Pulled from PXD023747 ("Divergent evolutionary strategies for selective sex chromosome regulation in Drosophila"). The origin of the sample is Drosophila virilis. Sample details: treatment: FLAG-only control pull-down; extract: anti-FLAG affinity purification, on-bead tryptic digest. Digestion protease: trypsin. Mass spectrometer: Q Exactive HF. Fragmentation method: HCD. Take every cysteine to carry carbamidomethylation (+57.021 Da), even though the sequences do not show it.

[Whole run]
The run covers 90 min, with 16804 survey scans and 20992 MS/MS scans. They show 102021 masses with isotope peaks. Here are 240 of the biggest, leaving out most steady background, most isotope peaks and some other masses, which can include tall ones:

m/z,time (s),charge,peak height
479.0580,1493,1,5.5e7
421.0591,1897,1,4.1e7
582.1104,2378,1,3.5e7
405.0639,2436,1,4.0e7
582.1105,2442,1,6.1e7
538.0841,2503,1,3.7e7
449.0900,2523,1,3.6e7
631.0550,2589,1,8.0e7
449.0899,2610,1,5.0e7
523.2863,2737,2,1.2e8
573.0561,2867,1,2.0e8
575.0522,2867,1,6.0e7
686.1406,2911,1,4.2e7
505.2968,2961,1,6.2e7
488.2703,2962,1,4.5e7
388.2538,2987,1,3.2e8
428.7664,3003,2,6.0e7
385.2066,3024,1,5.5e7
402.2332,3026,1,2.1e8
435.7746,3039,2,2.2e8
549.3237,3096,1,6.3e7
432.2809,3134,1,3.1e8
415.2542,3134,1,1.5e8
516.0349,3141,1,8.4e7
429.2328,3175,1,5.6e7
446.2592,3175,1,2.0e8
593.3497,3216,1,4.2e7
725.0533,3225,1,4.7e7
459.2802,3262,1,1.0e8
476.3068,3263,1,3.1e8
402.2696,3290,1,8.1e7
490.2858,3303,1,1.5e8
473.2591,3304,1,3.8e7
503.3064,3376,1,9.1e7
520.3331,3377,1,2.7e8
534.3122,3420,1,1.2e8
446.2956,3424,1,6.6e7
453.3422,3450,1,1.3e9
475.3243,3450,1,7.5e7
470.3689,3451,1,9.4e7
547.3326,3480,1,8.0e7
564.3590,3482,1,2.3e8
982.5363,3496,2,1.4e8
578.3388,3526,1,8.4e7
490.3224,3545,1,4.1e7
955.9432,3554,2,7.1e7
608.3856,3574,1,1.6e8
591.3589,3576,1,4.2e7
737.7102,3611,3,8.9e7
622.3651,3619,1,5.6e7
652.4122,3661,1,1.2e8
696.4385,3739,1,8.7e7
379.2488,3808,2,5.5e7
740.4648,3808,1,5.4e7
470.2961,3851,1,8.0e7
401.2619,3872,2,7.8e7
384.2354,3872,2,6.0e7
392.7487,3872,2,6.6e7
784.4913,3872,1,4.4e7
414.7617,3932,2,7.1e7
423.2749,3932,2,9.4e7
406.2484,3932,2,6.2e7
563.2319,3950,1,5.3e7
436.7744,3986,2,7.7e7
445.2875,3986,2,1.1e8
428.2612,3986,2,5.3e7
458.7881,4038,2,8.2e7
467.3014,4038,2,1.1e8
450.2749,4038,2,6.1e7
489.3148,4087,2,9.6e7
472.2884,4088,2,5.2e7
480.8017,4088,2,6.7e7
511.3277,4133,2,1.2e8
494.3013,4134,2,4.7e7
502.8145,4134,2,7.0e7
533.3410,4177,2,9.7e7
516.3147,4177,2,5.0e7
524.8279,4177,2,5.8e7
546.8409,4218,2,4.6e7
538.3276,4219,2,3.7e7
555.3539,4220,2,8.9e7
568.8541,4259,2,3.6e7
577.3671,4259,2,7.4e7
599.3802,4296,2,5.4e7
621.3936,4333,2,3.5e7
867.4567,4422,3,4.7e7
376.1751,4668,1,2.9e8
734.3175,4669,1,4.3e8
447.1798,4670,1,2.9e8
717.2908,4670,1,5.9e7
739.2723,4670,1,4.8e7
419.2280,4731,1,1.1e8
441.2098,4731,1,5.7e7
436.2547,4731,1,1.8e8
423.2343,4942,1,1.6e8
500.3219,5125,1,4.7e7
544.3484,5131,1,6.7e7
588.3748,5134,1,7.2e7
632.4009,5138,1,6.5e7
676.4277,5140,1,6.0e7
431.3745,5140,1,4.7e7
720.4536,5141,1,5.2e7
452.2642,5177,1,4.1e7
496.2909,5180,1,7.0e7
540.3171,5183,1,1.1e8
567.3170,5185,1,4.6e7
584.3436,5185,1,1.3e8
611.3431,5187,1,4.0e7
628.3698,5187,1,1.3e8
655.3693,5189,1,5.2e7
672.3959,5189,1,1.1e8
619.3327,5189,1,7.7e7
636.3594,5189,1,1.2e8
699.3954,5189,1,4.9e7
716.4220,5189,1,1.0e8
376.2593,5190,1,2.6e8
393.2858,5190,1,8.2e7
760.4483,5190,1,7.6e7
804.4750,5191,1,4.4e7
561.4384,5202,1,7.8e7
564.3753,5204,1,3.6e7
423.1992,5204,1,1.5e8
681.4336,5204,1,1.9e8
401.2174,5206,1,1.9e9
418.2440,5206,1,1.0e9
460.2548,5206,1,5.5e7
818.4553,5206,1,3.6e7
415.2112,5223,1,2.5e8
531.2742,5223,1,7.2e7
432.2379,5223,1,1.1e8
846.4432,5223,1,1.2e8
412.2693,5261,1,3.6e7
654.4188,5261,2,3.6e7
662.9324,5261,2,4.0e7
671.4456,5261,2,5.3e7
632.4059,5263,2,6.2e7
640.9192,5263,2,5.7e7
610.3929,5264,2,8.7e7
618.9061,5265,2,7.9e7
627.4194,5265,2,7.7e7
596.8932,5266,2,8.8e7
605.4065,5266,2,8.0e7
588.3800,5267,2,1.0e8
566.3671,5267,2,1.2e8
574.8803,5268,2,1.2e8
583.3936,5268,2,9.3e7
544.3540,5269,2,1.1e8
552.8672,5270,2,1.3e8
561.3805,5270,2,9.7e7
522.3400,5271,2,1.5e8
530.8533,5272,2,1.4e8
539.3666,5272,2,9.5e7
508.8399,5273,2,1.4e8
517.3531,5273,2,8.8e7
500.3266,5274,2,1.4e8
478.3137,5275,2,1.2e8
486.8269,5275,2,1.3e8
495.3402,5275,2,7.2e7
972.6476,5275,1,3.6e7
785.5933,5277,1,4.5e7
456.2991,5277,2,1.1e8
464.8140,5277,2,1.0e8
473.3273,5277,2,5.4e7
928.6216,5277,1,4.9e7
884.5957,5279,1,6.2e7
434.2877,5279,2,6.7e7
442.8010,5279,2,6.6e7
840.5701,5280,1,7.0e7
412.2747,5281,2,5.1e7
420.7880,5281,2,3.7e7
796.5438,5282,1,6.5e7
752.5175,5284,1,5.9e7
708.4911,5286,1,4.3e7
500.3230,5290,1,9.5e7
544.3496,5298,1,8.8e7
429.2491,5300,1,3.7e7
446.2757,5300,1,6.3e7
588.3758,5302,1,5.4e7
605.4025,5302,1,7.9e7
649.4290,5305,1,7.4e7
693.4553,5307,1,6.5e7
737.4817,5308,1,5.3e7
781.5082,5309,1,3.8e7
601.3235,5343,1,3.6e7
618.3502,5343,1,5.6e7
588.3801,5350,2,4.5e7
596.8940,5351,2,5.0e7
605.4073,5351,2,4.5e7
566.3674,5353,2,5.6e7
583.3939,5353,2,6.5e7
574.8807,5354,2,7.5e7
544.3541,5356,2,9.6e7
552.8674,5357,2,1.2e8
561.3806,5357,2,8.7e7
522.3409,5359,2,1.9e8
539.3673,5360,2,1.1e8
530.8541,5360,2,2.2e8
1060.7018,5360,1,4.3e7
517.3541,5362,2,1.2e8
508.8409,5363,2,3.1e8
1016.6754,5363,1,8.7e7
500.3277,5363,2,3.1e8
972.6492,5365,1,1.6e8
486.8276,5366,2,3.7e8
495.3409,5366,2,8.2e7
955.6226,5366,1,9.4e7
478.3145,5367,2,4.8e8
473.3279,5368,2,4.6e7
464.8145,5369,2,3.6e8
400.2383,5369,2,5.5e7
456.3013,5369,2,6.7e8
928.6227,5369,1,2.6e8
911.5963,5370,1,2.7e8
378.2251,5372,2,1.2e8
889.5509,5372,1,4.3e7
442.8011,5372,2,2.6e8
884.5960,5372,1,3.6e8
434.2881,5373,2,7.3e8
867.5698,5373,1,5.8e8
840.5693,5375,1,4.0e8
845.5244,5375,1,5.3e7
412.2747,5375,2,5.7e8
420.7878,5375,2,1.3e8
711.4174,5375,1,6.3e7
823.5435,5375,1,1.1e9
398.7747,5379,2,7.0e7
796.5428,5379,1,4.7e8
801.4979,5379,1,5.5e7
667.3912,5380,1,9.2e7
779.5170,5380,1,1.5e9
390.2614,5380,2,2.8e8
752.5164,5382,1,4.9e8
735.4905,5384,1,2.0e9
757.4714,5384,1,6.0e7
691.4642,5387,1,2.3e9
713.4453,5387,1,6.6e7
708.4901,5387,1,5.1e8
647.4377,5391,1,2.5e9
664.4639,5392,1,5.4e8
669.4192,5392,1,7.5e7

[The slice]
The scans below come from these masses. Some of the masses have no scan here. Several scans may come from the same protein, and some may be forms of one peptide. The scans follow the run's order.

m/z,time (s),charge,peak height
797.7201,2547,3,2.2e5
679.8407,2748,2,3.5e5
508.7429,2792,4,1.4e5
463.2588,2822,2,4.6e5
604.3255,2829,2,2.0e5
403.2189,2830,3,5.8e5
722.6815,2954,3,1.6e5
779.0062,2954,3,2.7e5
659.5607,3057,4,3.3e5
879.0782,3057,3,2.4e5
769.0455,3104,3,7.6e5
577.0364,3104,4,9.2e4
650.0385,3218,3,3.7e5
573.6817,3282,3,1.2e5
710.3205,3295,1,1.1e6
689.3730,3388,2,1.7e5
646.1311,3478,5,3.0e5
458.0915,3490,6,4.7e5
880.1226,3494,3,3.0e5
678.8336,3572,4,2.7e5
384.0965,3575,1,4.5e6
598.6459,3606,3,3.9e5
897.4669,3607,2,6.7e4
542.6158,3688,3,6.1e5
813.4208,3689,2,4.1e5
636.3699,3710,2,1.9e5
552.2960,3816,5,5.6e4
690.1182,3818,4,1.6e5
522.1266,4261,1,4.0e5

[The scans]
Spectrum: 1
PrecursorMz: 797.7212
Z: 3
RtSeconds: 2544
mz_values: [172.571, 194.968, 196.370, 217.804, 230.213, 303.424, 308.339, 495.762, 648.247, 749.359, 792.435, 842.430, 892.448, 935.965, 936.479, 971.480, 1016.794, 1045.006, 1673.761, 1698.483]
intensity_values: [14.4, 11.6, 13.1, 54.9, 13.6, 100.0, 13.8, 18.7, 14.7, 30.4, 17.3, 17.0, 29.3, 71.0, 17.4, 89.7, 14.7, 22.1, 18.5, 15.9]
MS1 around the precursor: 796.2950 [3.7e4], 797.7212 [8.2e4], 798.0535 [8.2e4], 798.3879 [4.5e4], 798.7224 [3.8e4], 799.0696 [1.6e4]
Fragment ions: y6+ 749.36, y15++ 892.45, y16++ 935.97, y17++ 971.48, y18++ 1045.01
Ranked matches: {"SGSAFASTAPSREQHKPYEQGR": 0.60}
Protein: Serine-rich adhesin for platelets (Dvir\GJ22644, B4LZT5), if the peptide is right

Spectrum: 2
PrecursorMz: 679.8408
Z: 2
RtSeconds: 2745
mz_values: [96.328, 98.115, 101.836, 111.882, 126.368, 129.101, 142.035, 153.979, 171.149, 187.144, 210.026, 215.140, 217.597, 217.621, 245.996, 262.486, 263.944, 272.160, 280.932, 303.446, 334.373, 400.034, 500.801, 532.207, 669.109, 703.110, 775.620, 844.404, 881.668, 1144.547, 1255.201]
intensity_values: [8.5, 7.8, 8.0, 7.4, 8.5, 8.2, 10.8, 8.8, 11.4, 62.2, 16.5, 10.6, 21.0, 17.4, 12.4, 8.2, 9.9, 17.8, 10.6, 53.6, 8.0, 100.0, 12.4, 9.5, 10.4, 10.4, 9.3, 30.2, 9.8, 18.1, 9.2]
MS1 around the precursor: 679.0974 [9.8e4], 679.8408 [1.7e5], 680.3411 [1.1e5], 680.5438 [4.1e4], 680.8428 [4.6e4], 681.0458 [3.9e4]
Fragment ions: y8+ 844.40, y12+ 1144.55, b2+ 215.14, b3+ 272.16, y1-H2O+ 129.10, a2+ 187.14
Ranked matches: {"TLGATAGHDAMSVK": 0.60}
Protein: Uncharacterized protein, isoform A (Dvir\GJ18881, B4M1B9), if the peptide is right

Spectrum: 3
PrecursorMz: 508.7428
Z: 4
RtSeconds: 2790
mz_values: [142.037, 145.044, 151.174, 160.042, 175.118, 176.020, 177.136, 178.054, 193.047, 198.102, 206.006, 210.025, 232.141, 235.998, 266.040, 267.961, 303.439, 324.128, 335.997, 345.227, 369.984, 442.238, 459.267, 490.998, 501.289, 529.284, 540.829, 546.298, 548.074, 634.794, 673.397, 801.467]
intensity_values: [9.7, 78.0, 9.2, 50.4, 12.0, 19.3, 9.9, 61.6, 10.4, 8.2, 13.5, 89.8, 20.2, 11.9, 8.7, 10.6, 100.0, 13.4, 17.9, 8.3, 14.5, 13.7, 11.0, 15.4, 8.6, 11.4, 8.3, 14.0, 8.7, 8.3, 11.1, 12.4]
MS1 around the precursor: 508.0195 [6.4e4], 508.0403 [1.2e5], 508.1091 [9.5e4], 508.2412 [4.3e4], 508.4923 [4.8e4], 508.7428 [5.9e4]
Fragment ions: y1+ 175.12, y2+ 232.14, y3+ 345.23, y4+ 459.27, y5+ 546.30, b3+ 324.13, b11++ 634.79, y4-NH3+ 442.24
Ranked matches: {"ADHFNDNLRGQESSNLGR at M+2": 0.90}
Protein: Uncharacterized protein (Dvir\GJ16145, A0A0Q9WLR2)

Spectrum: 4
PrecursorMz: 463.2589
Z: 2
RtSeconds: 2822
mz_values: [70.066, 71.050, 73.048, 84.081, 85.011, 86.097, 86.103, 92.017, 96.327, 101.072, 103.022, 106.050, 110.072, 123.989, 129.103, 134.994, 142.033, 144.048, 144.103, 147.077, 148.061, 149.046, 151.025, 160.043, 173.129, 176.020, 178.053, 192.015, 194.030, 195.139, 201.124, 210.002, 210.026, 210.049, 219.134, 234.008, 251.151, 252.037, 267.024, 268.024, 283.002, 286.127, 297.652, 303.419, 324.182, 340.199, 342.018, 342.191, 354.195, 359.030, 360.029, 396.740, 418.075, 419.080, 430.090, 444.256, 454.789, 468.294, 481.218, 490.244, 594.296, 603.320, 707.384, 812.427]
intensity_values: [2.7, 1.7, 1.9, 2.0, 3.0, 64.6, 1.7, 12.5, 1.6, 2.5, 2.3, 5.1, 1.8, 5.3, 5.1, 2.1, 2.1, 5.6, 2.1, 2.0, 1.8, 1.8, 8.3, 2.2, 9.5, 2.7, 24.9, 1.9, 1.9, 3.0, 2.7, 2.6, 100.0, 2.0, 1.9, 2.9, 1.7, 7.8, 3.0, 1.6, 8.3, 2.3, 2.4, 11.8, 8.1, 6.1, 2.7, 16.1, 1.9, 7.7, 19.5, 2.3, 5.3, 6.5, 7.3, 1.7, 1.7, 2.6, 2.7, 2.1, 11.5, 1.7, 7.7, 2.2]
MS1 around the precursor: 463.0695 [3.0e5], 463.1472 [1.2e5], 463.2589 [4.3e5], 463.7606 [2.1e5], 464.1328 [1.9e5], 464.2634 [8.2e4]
Fragment ions: y1+ 106.05, y2+ 219.13, y7+ 812.43, b2+ 201.12, b5+ 594.30, b5++ 297.65, b6+ 707.38, b6++ 354.20, a2+ 173.13, SQQH internal 481.22, immonium L/I 86.10, immonium Q 101.07, immonium H 110.07
Ranked matches: {"LSQQHLLS": 0.45}
Protein: Uncharacterized protein, isoform A (Dvir\GJ24609, B4LZS6), if the peptide is right

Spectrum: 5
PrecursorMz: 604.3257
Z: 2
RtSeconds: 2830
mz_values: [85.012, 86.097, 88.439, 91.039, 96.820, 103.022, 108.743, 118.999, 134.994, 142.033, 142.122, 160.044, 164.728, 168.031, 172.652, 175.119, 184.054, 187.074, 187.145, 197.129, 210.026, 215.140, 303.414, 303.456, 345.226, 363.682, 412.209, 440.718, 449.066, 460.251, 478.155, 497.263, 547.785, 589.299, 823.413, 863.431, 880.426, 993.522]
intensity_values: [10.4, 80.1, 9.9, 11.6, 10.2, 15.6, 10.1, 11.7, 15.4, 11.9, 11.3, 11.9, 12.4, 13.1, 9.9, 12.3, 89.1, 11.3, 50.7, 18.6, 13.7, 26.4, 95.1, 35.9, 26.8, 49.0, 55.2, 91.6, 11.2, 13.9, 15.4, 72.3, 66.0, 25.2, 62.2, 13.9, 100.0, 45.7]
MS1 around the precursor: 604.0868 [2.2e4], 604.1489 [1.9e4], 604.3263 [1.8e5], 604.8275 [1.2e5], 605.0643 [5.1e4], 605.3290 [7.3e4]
Fragment ions: y1+ 175.12, y3+ 345.23, y4+ 460.25, y5+ 589.30, y6++ 363.68, y7+ 823.41, y7++ 412.21, y8+ 880.43, y8++ 440.72, y9+ 993.52, y9++ 497.26, y10++ 547.79, b2+ 215.14, b8+ 863.43, b2-H2O+ 197.13, a2+ 187.15, immonium L/I 86.10
Ranked matches: {"ITLGPHEDVAR": 0.99}
Protein: Serine-rich adhesin for platelets (Dvir\GJ22644, B4LZT5)

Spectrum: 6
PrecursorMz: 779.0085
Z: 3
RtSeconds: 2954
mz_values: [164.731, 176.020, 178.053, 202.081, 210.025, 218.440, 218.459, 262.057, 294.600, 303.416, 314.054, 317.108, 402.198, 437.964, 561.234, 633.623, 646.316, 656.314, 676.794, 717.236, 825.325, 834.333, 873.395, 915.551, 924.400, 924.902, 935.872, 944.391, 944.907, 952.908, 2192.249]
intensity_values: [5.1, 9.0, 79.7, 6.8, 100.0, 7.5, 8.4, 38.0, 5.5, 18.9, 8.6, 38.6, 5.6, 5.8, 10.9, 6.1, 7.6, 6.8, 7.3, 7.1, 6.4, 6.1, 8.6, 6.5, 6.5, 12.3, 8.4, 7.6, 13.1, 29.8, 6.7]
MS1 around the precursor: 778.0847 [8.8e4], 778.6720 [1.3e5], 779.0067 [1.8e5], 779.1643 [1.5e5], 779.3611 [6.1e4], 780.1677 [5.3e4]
Fragment ions: y7+ 873.40, y11++ 676.79, y15++ 924.40, y16++ 952.91, b3+ 202.08, b4+ 317.11, y16-NH3++ 944.39, y15++ isotope 924.90
Ranked matches: {"SGGDIGFSNFNNNHNNNNNQR at M+1": 0.90}
Protein: Uncharacterized protein (Dvir\GJ16145, A0A0Q9WLR2)

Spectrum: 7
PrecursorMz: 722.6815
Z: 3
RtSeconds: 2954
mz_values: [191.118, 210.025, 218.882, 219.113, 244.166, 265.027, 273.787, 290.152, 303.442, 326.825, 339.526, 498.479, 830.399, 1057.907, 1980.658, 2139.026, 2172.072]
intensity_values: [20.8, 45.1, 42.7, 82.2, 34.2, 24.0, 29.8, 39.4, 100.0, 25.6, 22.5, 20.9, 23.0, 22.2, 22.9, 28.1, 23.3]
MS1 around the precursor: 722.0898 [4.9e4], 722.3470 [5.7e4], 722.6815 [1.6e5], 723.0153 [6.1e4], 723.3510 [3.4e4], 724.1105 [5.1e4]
Fragment ions: y2+ 244.17, b2+ 219.11, b3+ 290.15, a2+ 191.12
Ranked matches: {"FAAITTDEDGAASSKEEPTPK at M+1": 0.60}
Protein: Class II aldolase/adducin N-terminal domain-containing protein (Dvir\GJ21815, B4LMU8), if the peptide is right

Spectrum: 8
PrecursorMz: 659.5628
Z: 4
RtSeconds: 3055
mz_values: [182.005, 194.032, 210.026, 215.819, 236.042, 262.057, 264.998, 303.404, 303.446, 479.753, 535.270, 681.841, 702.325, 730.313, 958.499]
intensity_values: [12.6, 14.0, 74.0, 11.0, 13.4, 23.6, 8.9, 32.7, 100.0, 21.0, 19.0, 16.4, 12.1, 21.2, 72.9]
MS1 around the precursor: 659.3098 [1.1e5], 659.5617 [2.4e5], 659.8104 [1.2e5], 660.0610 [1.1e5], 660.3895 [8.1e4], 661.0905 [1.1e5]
Fragment ions: y8+ 958.50, y8++ 479.75, y11++ 681.84, b6+ 730.31, y9-H2O++ 535.27, a6+ 702.33
Ranked matches: {"SVHQDYVNGANSFQEPNDDTLKR at M+1": 0.55}
Protein: Serine-rich adhesin for platelets (Dvir\GJ22644, B4LZT5), if the peptide is right

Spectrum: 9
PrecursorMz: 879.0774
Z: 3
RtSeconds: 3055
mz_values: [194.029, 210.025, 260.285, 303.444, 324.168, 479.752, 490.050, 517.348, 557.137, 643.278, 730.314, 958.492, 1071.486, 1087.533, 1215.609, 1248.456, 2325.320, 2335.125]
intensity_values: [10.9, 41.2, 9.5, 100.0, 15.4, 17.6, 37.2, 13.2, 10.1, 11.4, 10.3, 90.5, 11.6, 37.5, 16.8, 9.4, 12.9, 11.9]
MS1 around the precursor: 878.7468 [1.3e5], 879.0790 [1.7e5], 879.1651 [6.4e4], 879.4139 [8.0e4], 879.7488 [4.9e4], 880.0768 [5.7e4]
Fragment ions: y4+ 517.35, y8+ 958.49, y8++ 479.75, y9+ 1087.53, y10+ 1215.61, b3+ 324.17, b6+ 730.31, b10+ 1071.49
Ranked matches: {"SVHQDYVNGANSFQEPNDDTLKR at M+1": 0.80, "SVHQDYVNGAN(deam)SFQEPNDDTLKR": 0.05}
Protein: Serine-rich adhesin for platelets (Dvir\GJ22644, B4LZT5)

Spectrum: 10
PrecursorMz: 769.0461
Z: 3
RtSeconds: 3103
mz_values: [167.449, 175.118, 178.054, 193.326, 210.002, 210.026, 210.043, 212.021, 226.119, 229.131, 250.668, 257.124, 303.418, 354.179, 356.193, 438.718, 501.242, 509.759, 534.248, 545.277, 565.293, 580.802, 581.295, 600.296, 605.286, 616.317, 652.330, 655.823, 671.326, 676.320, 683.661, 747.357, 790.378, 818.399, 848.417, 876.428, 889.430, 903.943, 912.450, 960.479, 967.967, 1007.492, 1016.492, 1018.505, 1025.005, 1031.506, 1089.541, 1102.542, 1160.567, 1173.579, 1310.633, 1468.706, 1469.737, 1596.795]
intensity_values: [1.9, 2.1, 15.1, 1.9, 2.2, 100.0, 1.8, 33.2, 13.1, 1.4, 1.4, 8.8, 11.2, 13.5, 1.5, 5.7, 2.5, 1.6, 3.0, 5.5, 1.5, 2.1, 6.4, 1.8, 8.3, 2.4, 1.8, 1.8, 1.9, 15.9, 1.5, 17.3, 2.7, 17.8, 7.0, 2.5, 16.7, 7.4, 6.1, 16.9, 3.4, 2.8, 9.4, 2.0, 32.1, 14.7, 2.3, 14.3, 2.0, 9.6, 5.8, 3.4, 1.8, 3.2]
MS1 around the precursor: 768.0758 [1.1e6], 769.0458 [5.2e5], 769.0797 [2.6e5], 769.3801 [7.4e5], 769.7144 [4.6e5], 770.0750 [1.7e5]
Fragment ions: y1+ 175.12, y4+ 534.25, y5+ 605.29, y6+ 676.32, y7+ 747.36, y8+ 818.40, y9+ 889.43, y11+ 1031.51, y12+ 1102.54, y13+ 1173.58, y14+ 1310.63, y14++ 655.82, y16+ 1468.71, y18++ 848.42, y19++ 912.45, y21++ 1025.01, b3+ 257.12, b4+ 354.18, y17-NH3++ 790.38, y19-NH3++ 903.94, y20-NH3++ 967.97, y21-NH3++ 1016.49, b9-H2O+ 876.43, b16-H2O+ 1469.74, a3+ 229.13, QP internal 226.12, QQV internal 356.19
Ranked matches: {"GAQPQQVQGTHAAAAAAAAANNMR": 0.99}
Protein: Polyadenylate-binding protein (Dvir\GJ21671, B4LKW8)

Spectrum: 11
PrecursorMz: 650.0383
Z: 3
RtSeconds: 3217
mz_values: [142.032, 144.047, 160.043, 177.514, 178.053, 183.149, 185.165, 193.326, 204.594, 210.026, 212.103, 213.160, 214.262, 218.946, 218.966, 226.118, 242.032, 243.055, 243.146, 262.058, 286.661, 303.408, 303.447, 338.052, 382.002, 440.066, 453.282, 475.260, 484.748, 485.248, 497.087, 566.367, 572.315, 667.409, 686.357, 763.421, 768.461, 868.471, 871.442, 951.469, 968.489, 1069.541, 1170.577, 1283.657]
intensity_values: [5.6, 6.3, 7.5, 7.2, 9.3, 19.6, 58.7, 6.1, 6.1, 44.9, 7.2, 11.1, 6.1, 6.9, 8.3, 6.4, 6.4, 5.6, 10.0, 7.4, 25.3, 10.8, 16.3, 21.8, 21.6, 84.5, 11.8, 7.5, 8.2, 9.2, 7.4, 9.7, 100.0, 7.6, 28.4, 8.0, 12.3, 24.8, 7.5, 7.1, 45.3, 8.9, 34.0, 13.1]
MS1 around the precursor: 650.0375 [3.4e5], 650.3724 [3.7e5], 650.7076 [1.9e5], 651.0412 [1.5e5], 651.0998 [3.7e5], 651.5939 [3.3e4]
Fragment ions: y4+ 475.26, y5+ 572.32, y5++ 286.66, y6+ 686.36, y8+ 871.44, y9+ 968.49, y9++ 484.75, y10+ 1069.54, y11+ 1170.58, y12+ 1283.66, y14++ 763.42, y16++ 868.47, b2+ 213.16, y9-NH3+ 951.47, a2+ 185.17, PN internal 212.10, NK internal 243.15, PINK internal 453.28, PINKL internal 566.37, PINKLT internal 667.41, y9++ isotope 485.25
Ranked matches: {"IVPINKLTTPNANPSNVR": 0.99}
Protein: Su(Var)3-7, isoform B (Dvir\Su(var)3-7, A0A0Q9WC42)

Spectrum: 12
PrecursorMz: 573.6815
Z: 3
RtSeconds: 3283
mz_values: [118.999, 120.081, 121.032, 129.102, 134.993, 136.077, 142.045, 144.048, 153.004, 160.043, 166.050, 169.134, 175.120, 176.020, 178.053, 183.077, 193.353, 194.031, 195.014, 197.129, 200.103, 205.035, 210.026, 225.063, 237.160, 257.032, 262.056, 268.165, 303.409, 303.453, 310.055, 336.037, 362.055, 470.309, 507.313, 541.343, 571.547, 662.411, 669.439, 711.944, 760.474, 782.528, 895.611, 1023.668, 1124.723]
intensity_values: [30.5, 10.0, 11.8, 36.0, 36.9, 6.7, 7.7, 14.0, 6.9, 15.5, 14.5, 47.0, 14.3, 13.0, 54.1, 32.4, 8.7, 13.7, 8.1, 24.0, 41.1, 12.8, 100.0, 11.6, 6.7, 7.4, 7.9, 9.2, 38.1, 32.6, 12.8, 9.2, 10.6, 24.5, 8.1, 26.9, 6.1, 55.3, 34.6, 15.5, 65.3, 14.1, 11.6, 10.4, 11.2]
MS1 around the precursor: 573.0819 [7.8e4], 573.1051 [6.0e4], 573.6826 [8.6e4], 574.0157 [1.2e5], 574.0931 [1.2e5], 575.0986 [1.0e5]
Fragment ions: y1+ 175.12, y4+ 470.31, y5+ 541.34, y6+ 669.44, y7+ 782.53, y8+ 895.61, y9+ 1023.67, y10+ 1124.72, y12++ 662.41, y13++ 711.94, y14++ 760.47, y14+++ 507.31, b2+ 200.10, b2-NH3+ 183.08, PVA internal 268.17
Ranked matches: {"AQPVAQTQLLKAPVVR": 0.99}
Protein: Heterochromatin protein 2, isoform C (Dvir\HP2, B4LNA5)

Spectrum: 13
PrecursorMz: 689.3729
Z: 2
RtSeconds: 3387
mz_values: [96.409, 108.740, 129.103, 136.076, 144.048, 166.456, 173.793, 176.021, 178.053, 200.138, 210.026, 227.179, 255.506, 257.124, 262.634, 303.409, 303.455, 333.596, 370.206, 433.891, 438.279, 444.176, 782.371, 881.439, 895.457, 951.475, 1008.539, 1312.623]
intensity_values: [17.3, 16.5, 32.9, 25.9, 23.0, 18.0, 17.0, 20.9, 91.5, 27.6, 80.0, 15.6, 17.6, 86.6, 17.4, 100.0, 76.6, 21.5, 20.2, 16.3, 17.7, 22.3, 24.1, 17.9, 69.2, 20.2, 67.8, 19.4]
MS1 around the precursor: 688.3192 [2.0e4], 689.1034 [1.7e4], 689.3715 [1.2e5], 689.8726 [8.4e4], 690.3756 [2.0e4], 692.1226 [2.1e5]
Fragment ions: y7+ 782.37, y8+ 895.46, y9+ 1008.54, b3+ 257.12, b4+ 370.21, y1-H2O+ 129.10, immonium Y 136.08
Ranked matches: {"AANILLNTEGYAK": 0.90}
Protein: non-specific serine/threonine protein kinase (Dvir\GJ21419, B4LQ13)

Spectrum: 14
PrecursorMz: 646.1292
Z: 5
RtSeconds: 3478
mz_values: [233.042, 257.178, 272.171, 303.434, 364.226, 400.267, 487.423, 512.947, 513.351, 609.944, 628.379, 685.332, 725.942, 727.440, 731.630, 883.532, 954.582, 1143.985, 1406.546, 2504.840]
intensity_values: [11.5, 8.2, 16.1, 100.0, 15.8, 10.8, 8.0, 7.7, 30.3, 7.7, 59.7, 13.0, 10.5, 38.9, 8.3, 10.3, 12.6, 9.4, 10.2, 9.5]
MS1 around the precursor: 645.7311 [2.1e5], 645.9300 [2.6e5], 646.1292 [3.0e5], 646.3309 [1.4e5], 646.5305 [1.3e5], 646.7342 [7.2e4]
Fragment ions: y2+ 272.17, y3+ 400.27, y4+ 513.35, y4++ 257.18, y5+ 628.38, y6+ 727.44, y6++ 364.23, y8+ 883.53, y9+ 954.58
Ranked matches: {"LGMNIVKSEHEELQHSYGMSAGVVDIKPR at M+2": 0.45, "LGMN(deam)IVKSEHEELQHSYGMSAGVVDIKPR at M+1": 0.35, "LGMNIVKSEHEELQ(deam)HSYGMSAGVVDIKPR at M+1": 0.10}
Protein: Uncharacterized protein, isoform A (Dvir\GJ24609, B4LZS6)

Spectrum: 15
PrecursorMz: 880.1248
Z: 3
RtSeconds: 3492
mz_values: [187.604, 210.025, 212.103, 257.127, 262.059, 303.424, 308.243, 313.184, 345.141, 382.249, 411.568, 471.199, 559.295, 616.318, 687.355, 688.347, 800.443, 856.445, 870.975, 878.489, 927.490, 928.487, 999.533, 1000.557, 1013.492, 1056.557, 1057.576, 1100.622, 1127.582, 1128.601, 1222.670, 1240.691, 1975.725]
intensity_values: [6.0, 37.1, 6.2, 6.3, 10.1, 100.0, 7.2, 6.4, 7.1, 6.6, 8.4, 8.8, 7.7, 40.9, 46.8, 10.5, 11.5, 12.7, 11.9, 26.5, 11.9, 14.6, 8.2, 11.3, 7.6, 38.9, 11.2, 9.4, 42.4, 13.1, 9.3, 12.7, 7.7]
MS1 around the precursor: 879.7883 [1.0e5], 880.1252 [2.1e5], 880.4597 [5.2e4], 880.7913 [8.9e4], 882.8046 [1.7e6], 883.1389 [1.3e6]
Fragment ions: y5+ 559.30, y6+ 616.32, y7+ 687.36, y8+ 800.44, y9+ 928.49, y10+ 999.53, y11+ 1056.56, y12+ 1127.58, y13+ 1240.69, b9+ 856.45, b10+ 927.49, PN internal 212.10, QQ internal 257.13, PNMQ internal 471.20
Ranked matches: {"AITGQQSVAAPNMQIAGAQIAGGAQQR at M+1": 0.90}
Protein: Polyadenylate-binding protein (Dvir\GJ21671, B4LKW8)

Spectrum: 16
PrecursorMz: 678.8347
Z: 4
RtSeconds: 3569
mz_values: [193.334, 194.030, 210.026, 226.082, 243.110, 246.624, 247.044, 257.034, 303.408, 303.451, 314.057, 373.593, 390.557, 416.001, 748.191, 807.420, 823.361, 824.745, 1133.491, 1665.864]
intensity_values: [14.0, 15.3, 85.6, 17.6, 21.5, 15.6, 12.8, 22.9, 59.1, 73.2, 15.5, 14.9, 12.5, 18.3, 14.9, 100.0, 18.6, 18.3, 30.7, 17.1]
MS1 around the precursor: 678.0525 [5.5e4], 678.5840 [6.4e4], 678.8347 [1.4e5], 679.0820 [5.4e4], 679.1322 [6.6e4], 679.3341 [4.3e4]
Fragment ions: y8+ 823.36, y10+ 1133.49, b2+ 243.11, b2-NH3+ 226.08
Ranked matches: {"NQPIDPSRINDSLKFYGENSAMSK at M+1": 0.60}
Protein: Serine-rich adhesin for platelets (Dvir\GJ22644, B4LZT5), if the peptide is right

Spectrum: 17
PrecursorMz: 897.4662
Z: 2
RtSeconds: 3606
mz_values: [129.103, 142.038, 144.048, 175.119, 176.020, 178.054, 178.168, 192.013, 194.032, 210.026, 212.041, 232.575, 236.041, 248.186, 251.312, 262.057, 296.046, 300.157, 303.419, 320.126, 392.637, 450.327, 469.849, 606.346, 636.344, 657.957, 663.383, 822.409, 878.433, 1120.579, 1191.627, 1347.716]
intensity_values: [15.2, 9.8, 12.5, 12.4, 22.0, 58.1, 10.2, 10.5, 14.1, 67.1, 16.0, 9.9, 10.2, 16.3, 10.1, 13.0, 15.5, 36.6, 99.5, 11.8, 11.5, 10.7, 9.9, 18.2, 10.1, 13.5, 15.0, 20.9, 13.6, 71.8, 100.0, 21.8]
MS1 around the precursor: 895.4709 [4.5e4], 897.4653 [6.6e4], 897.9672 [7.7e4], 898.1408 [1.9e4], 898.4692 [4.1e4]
Fragment ions: y1+ 175.12, y5+ 606.35, y7+ 822.41, y10+ 1120.58, y11+ 1191.63, y13+ 1347.72, b3+ 300.16, DFG internal 320.13
Ranked matches: {"LADFGVAGQLTDTMAKR": 0.90}
Protein: non-specific serine/threonine protein kinase (Dvir\GJ21419, B4LQ13)

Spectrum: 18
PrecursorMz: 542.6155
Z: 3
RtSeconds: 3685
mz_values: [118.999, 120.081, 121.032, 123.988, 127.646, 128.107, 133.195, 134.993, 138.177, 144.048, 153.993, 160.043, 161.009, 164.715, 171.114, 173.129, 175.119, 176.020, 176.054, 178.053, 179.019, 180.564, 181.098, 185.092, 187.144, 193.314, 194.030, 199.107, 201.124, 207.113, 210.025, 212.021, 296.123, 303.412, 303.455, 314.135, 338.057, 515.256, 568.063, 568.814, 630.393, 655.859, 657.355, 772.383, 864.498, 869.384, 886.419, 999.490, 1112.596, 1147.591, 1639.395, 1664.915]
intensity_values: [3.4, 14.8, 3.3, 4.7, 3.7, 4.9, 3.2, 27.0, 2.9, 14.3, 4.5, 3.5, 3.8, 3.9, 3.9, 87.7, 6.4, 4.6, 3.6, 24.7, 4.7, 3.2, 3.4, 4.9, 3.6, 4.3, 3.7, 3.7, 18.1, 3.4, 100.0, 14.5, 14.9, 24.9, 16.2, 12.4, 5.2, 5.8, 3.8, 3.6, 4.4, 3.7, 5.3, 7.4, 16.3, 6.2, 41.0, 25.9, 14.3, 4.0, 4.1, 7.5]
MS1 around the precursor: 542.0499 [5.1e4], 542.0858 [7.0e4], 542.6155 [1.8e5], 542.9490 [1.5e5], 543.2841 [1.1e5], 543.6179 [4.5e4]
Fragment ions: y1+ 175.12, y5+ 657.36, y6+ 772.38, y7+ 886.42, y8+ 999.49, y9+ 1112.60, y11++ 655.86, b2+ 201.12, y7-NH3+ 869.38, a2+ 173.13, DPT internal 314.14
Ranked matches: {"SIDPTLINDTMHLR": 0.99}
Protein: Serine-rich adhesin for platelets (Dvir\GJ22644, B4LZT5)

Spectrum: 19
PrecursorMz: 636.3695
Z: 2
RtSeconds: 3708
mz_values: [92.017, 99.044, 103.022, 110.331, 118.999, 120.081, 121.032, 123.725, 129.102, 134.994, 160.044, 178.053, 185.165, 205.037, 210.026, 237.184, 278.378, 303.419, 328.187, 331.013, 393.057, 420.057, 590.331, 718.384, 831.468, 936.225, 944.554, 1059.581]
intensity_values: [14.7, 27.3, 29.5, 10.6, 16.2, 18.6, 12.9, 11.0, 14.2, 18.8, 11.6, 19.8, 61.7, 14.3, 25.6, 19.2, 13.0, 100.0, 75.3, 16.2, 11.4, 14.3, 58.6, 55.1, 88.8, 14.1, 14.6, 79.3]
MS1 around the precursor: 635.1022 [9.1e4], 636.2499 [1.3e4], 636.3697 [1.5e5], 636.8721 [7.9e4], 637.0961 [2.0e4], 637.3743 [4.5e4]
Fragment ions: y5+ 590.33, y6+ 718.38, y7+ 831.47, y8+ 944.55, y9+ 1059.58, b3+ 328.19, a2+ 185.17
Ranked matches: {"IVDLLQSVTQR": 0.99}
Protein: C2H2-type domain-containing protein (Dvir\GJ13203, B4LG63)

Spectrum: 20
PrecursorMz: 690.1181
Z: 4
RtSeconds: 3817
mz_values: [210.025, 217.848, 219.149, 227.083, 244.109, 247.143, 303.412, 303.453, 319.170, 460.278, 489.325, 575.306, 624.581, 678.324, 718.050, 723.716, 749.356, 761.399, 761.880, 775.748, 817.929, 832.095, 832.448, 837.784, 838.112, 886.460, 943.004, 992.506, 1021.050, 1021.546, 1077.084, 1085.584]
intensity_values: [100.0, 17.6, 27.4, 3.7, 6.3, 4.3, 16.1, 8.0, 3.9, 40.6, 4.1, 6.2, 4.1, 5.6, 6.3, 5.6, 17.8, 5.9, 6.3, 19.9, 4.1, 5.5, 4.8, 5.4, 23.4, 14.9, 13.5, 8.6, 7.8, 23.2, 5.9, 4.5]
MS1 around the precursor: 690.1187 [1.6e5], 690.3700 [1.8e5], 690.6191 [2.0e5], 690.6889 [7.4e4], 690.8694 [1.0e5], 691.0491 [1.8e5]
Fragment ions: y7++ 460.28, y9++ 575.31, y12++ 761.40, y13++ 817.93, y14++ 886.46, y15++ 943.00, y17++ 1021.05, y18+++ 723.72, y20+++ 775.75, y21+++ 837.78, b2+ 247.14, a2+ 219.15
Ranked matches: {"VFWGVQGVIHLKEDDDQRTFIVR": 0.90}
Protein: Serine-rich adhesin for platelets (Dvir\GJ22644, B4LZT5)

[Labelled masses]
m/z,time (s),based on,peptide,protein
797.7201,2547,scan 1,SGSAFASTAPSREQHKPYEQGR (uncertain),"Serine-rich adhesin for platelets (B4LZT5), if the peptide is right"
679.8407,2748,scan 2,TLGATAGHDAMSVK (uncertain),"Uncharacterized protein, isoform A (B4M1B9), if the peptide is right"
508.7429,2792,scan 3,ADHFNDNLRGQESSNLGR at M+2,Uncharacterized protein (A0A0Q9WLR2)
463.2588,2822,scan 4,LSQQHLLS (only a guess),"Uncharacterized protein, isoform A (B4LZS6), if the peptide is right"
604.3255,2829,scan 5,ITLGPHEDVAR,Serine-rich adhesin for platelets (B4LZT5)
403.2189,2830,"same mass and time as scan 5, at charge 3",ITLGPHEDVAR,Serine-rich adhesin for platelets (B4LZT5)
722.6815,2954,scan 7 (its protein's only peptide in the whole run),FAAITTDEDGAASSKEEPTPK at M+1 (uncertain),"Class II aldolase/adducin N-terminal domain-containing protein (B4LMU8), if the peptide is right (rests on one peptide)"
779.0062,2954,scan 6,SGGDIGFSNFNNNHNNNNNQR at M+1,Uncharacterized protein (A0A0Q9WLR2)
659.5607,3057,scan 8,SVHQDYVNGANSFQEPNDDTLKR at M+1 (uncertain),"Serine-rich adhesin for platelets (B4LZT5), if the peptide is right"
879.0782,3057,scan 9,SVHQDYVNGANSFQEPNDDTLKR at M+1 (uncertain),Serine-rich adhesin for platelets (B4LZT5)
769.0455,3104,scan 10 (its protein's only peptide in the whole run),GAQPQQVQGTHAAAAAAAAANNMR,Polyadenylate-binding protein (B4LKW8) (rests on one peptide)
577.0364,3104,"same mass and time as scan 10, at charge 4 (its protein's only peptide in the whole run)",GAQPQQVQGTHAAAAAAAAANNMR,Polyadenylate-binding protein (B4LKW8) (rests on one peptide)
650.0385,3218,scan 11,IVPINKLTTPNANPSNVR,Dvir\Su(var)3-7
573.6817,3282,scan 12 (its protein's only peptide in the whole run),AQPVAQTQLLKAPVVR,Dvir\HP2 (rests on one peptide)
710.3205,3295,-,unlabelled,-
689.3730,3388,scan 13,AANILLNTEGYAK,non-specific serine/threonine protein kinase (B4LQ13)
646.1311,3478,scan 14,LGMNIVKSEHEELQHSYGMSAGVVDIKPR at M+2 (uncertain),"Uncharacterized protein, isoform A (B4LZS6)"
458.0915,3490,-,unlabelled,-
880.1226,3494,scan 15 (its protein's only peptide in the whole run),AITGQQSVAAPNMQIAGAQIAGGAQQR at M+1,Polyadenylate-binding protein (B4LKW8) (rests on one peptide)
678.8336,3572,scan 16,NQPIDPSRINDSLKFYGENSAMSK at M+1 (uncertain),"Serine-rich adhesin for platelets (B4LZT5), if the peptide is right"
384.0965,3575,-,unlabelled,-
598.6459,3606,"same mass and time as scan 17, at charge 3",LADFGVAGQLTDTMAKR,non-specific serine/threonine protein kinase (B4LQ13)
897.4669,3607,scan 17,LADFGVAGQLTDTMAKR,non-specific serine/threonine protein kinase (B4LQ13)
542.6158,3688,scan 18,SIDPTLINDTMHLR,Serine-rich adhesin for platelets (B4LZT5)
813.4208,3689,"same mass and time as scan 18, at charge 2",SIDPTLINDTMHLR,Serine-rich adhesin for platelets (B4LZT5)
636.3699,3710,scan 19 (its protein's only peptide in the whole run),IVDLLQSVTQR,C2H2-type domain-containing protein (B4LG63) (rests on one peptide)
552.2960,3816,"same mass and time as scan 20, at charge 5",VFWGVQGVIHLKEDDDQRTFIVR,Serine-rich adhesin for platelets (B4LZT5)
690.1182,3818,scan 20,VFWGVQGVIHLKEDDDQRTFIVR,Serine-rich adhesin for platelets (B4LZT5)
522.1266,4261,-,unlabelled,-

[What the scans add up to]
- Scans 3 and 6: 2 peptides of Uncharacterized protein (Dvir\GJ16145, A0A0Q9WLR2). These scans cover residues 96-116 and 246-263 of its 838 residues.
- Scans 5, 9, 18 and 20: 4 peptides of Serine-rich adhesin for platelets (Dvir\GJ22644, B4LZT5). These scans cover residues 136-158, 418-440, 474-487 and 762-772 of its 839 residues. Scans 1, 8 and 16 may belong here too.
- Scans 10 and 15: 2 peptides of Polyadenylate-binding protein (Dvir\GJ21671, B4LKW8). These scans cover residues 475-498 and 504-530 of its 645 residues.
- Scans 13 and 17: 2 peptides of non-specific serine/threonine protein kinase (Dvir\GJ21419, B4LQ13). These scans cover residues 149-178 of its 681 residues.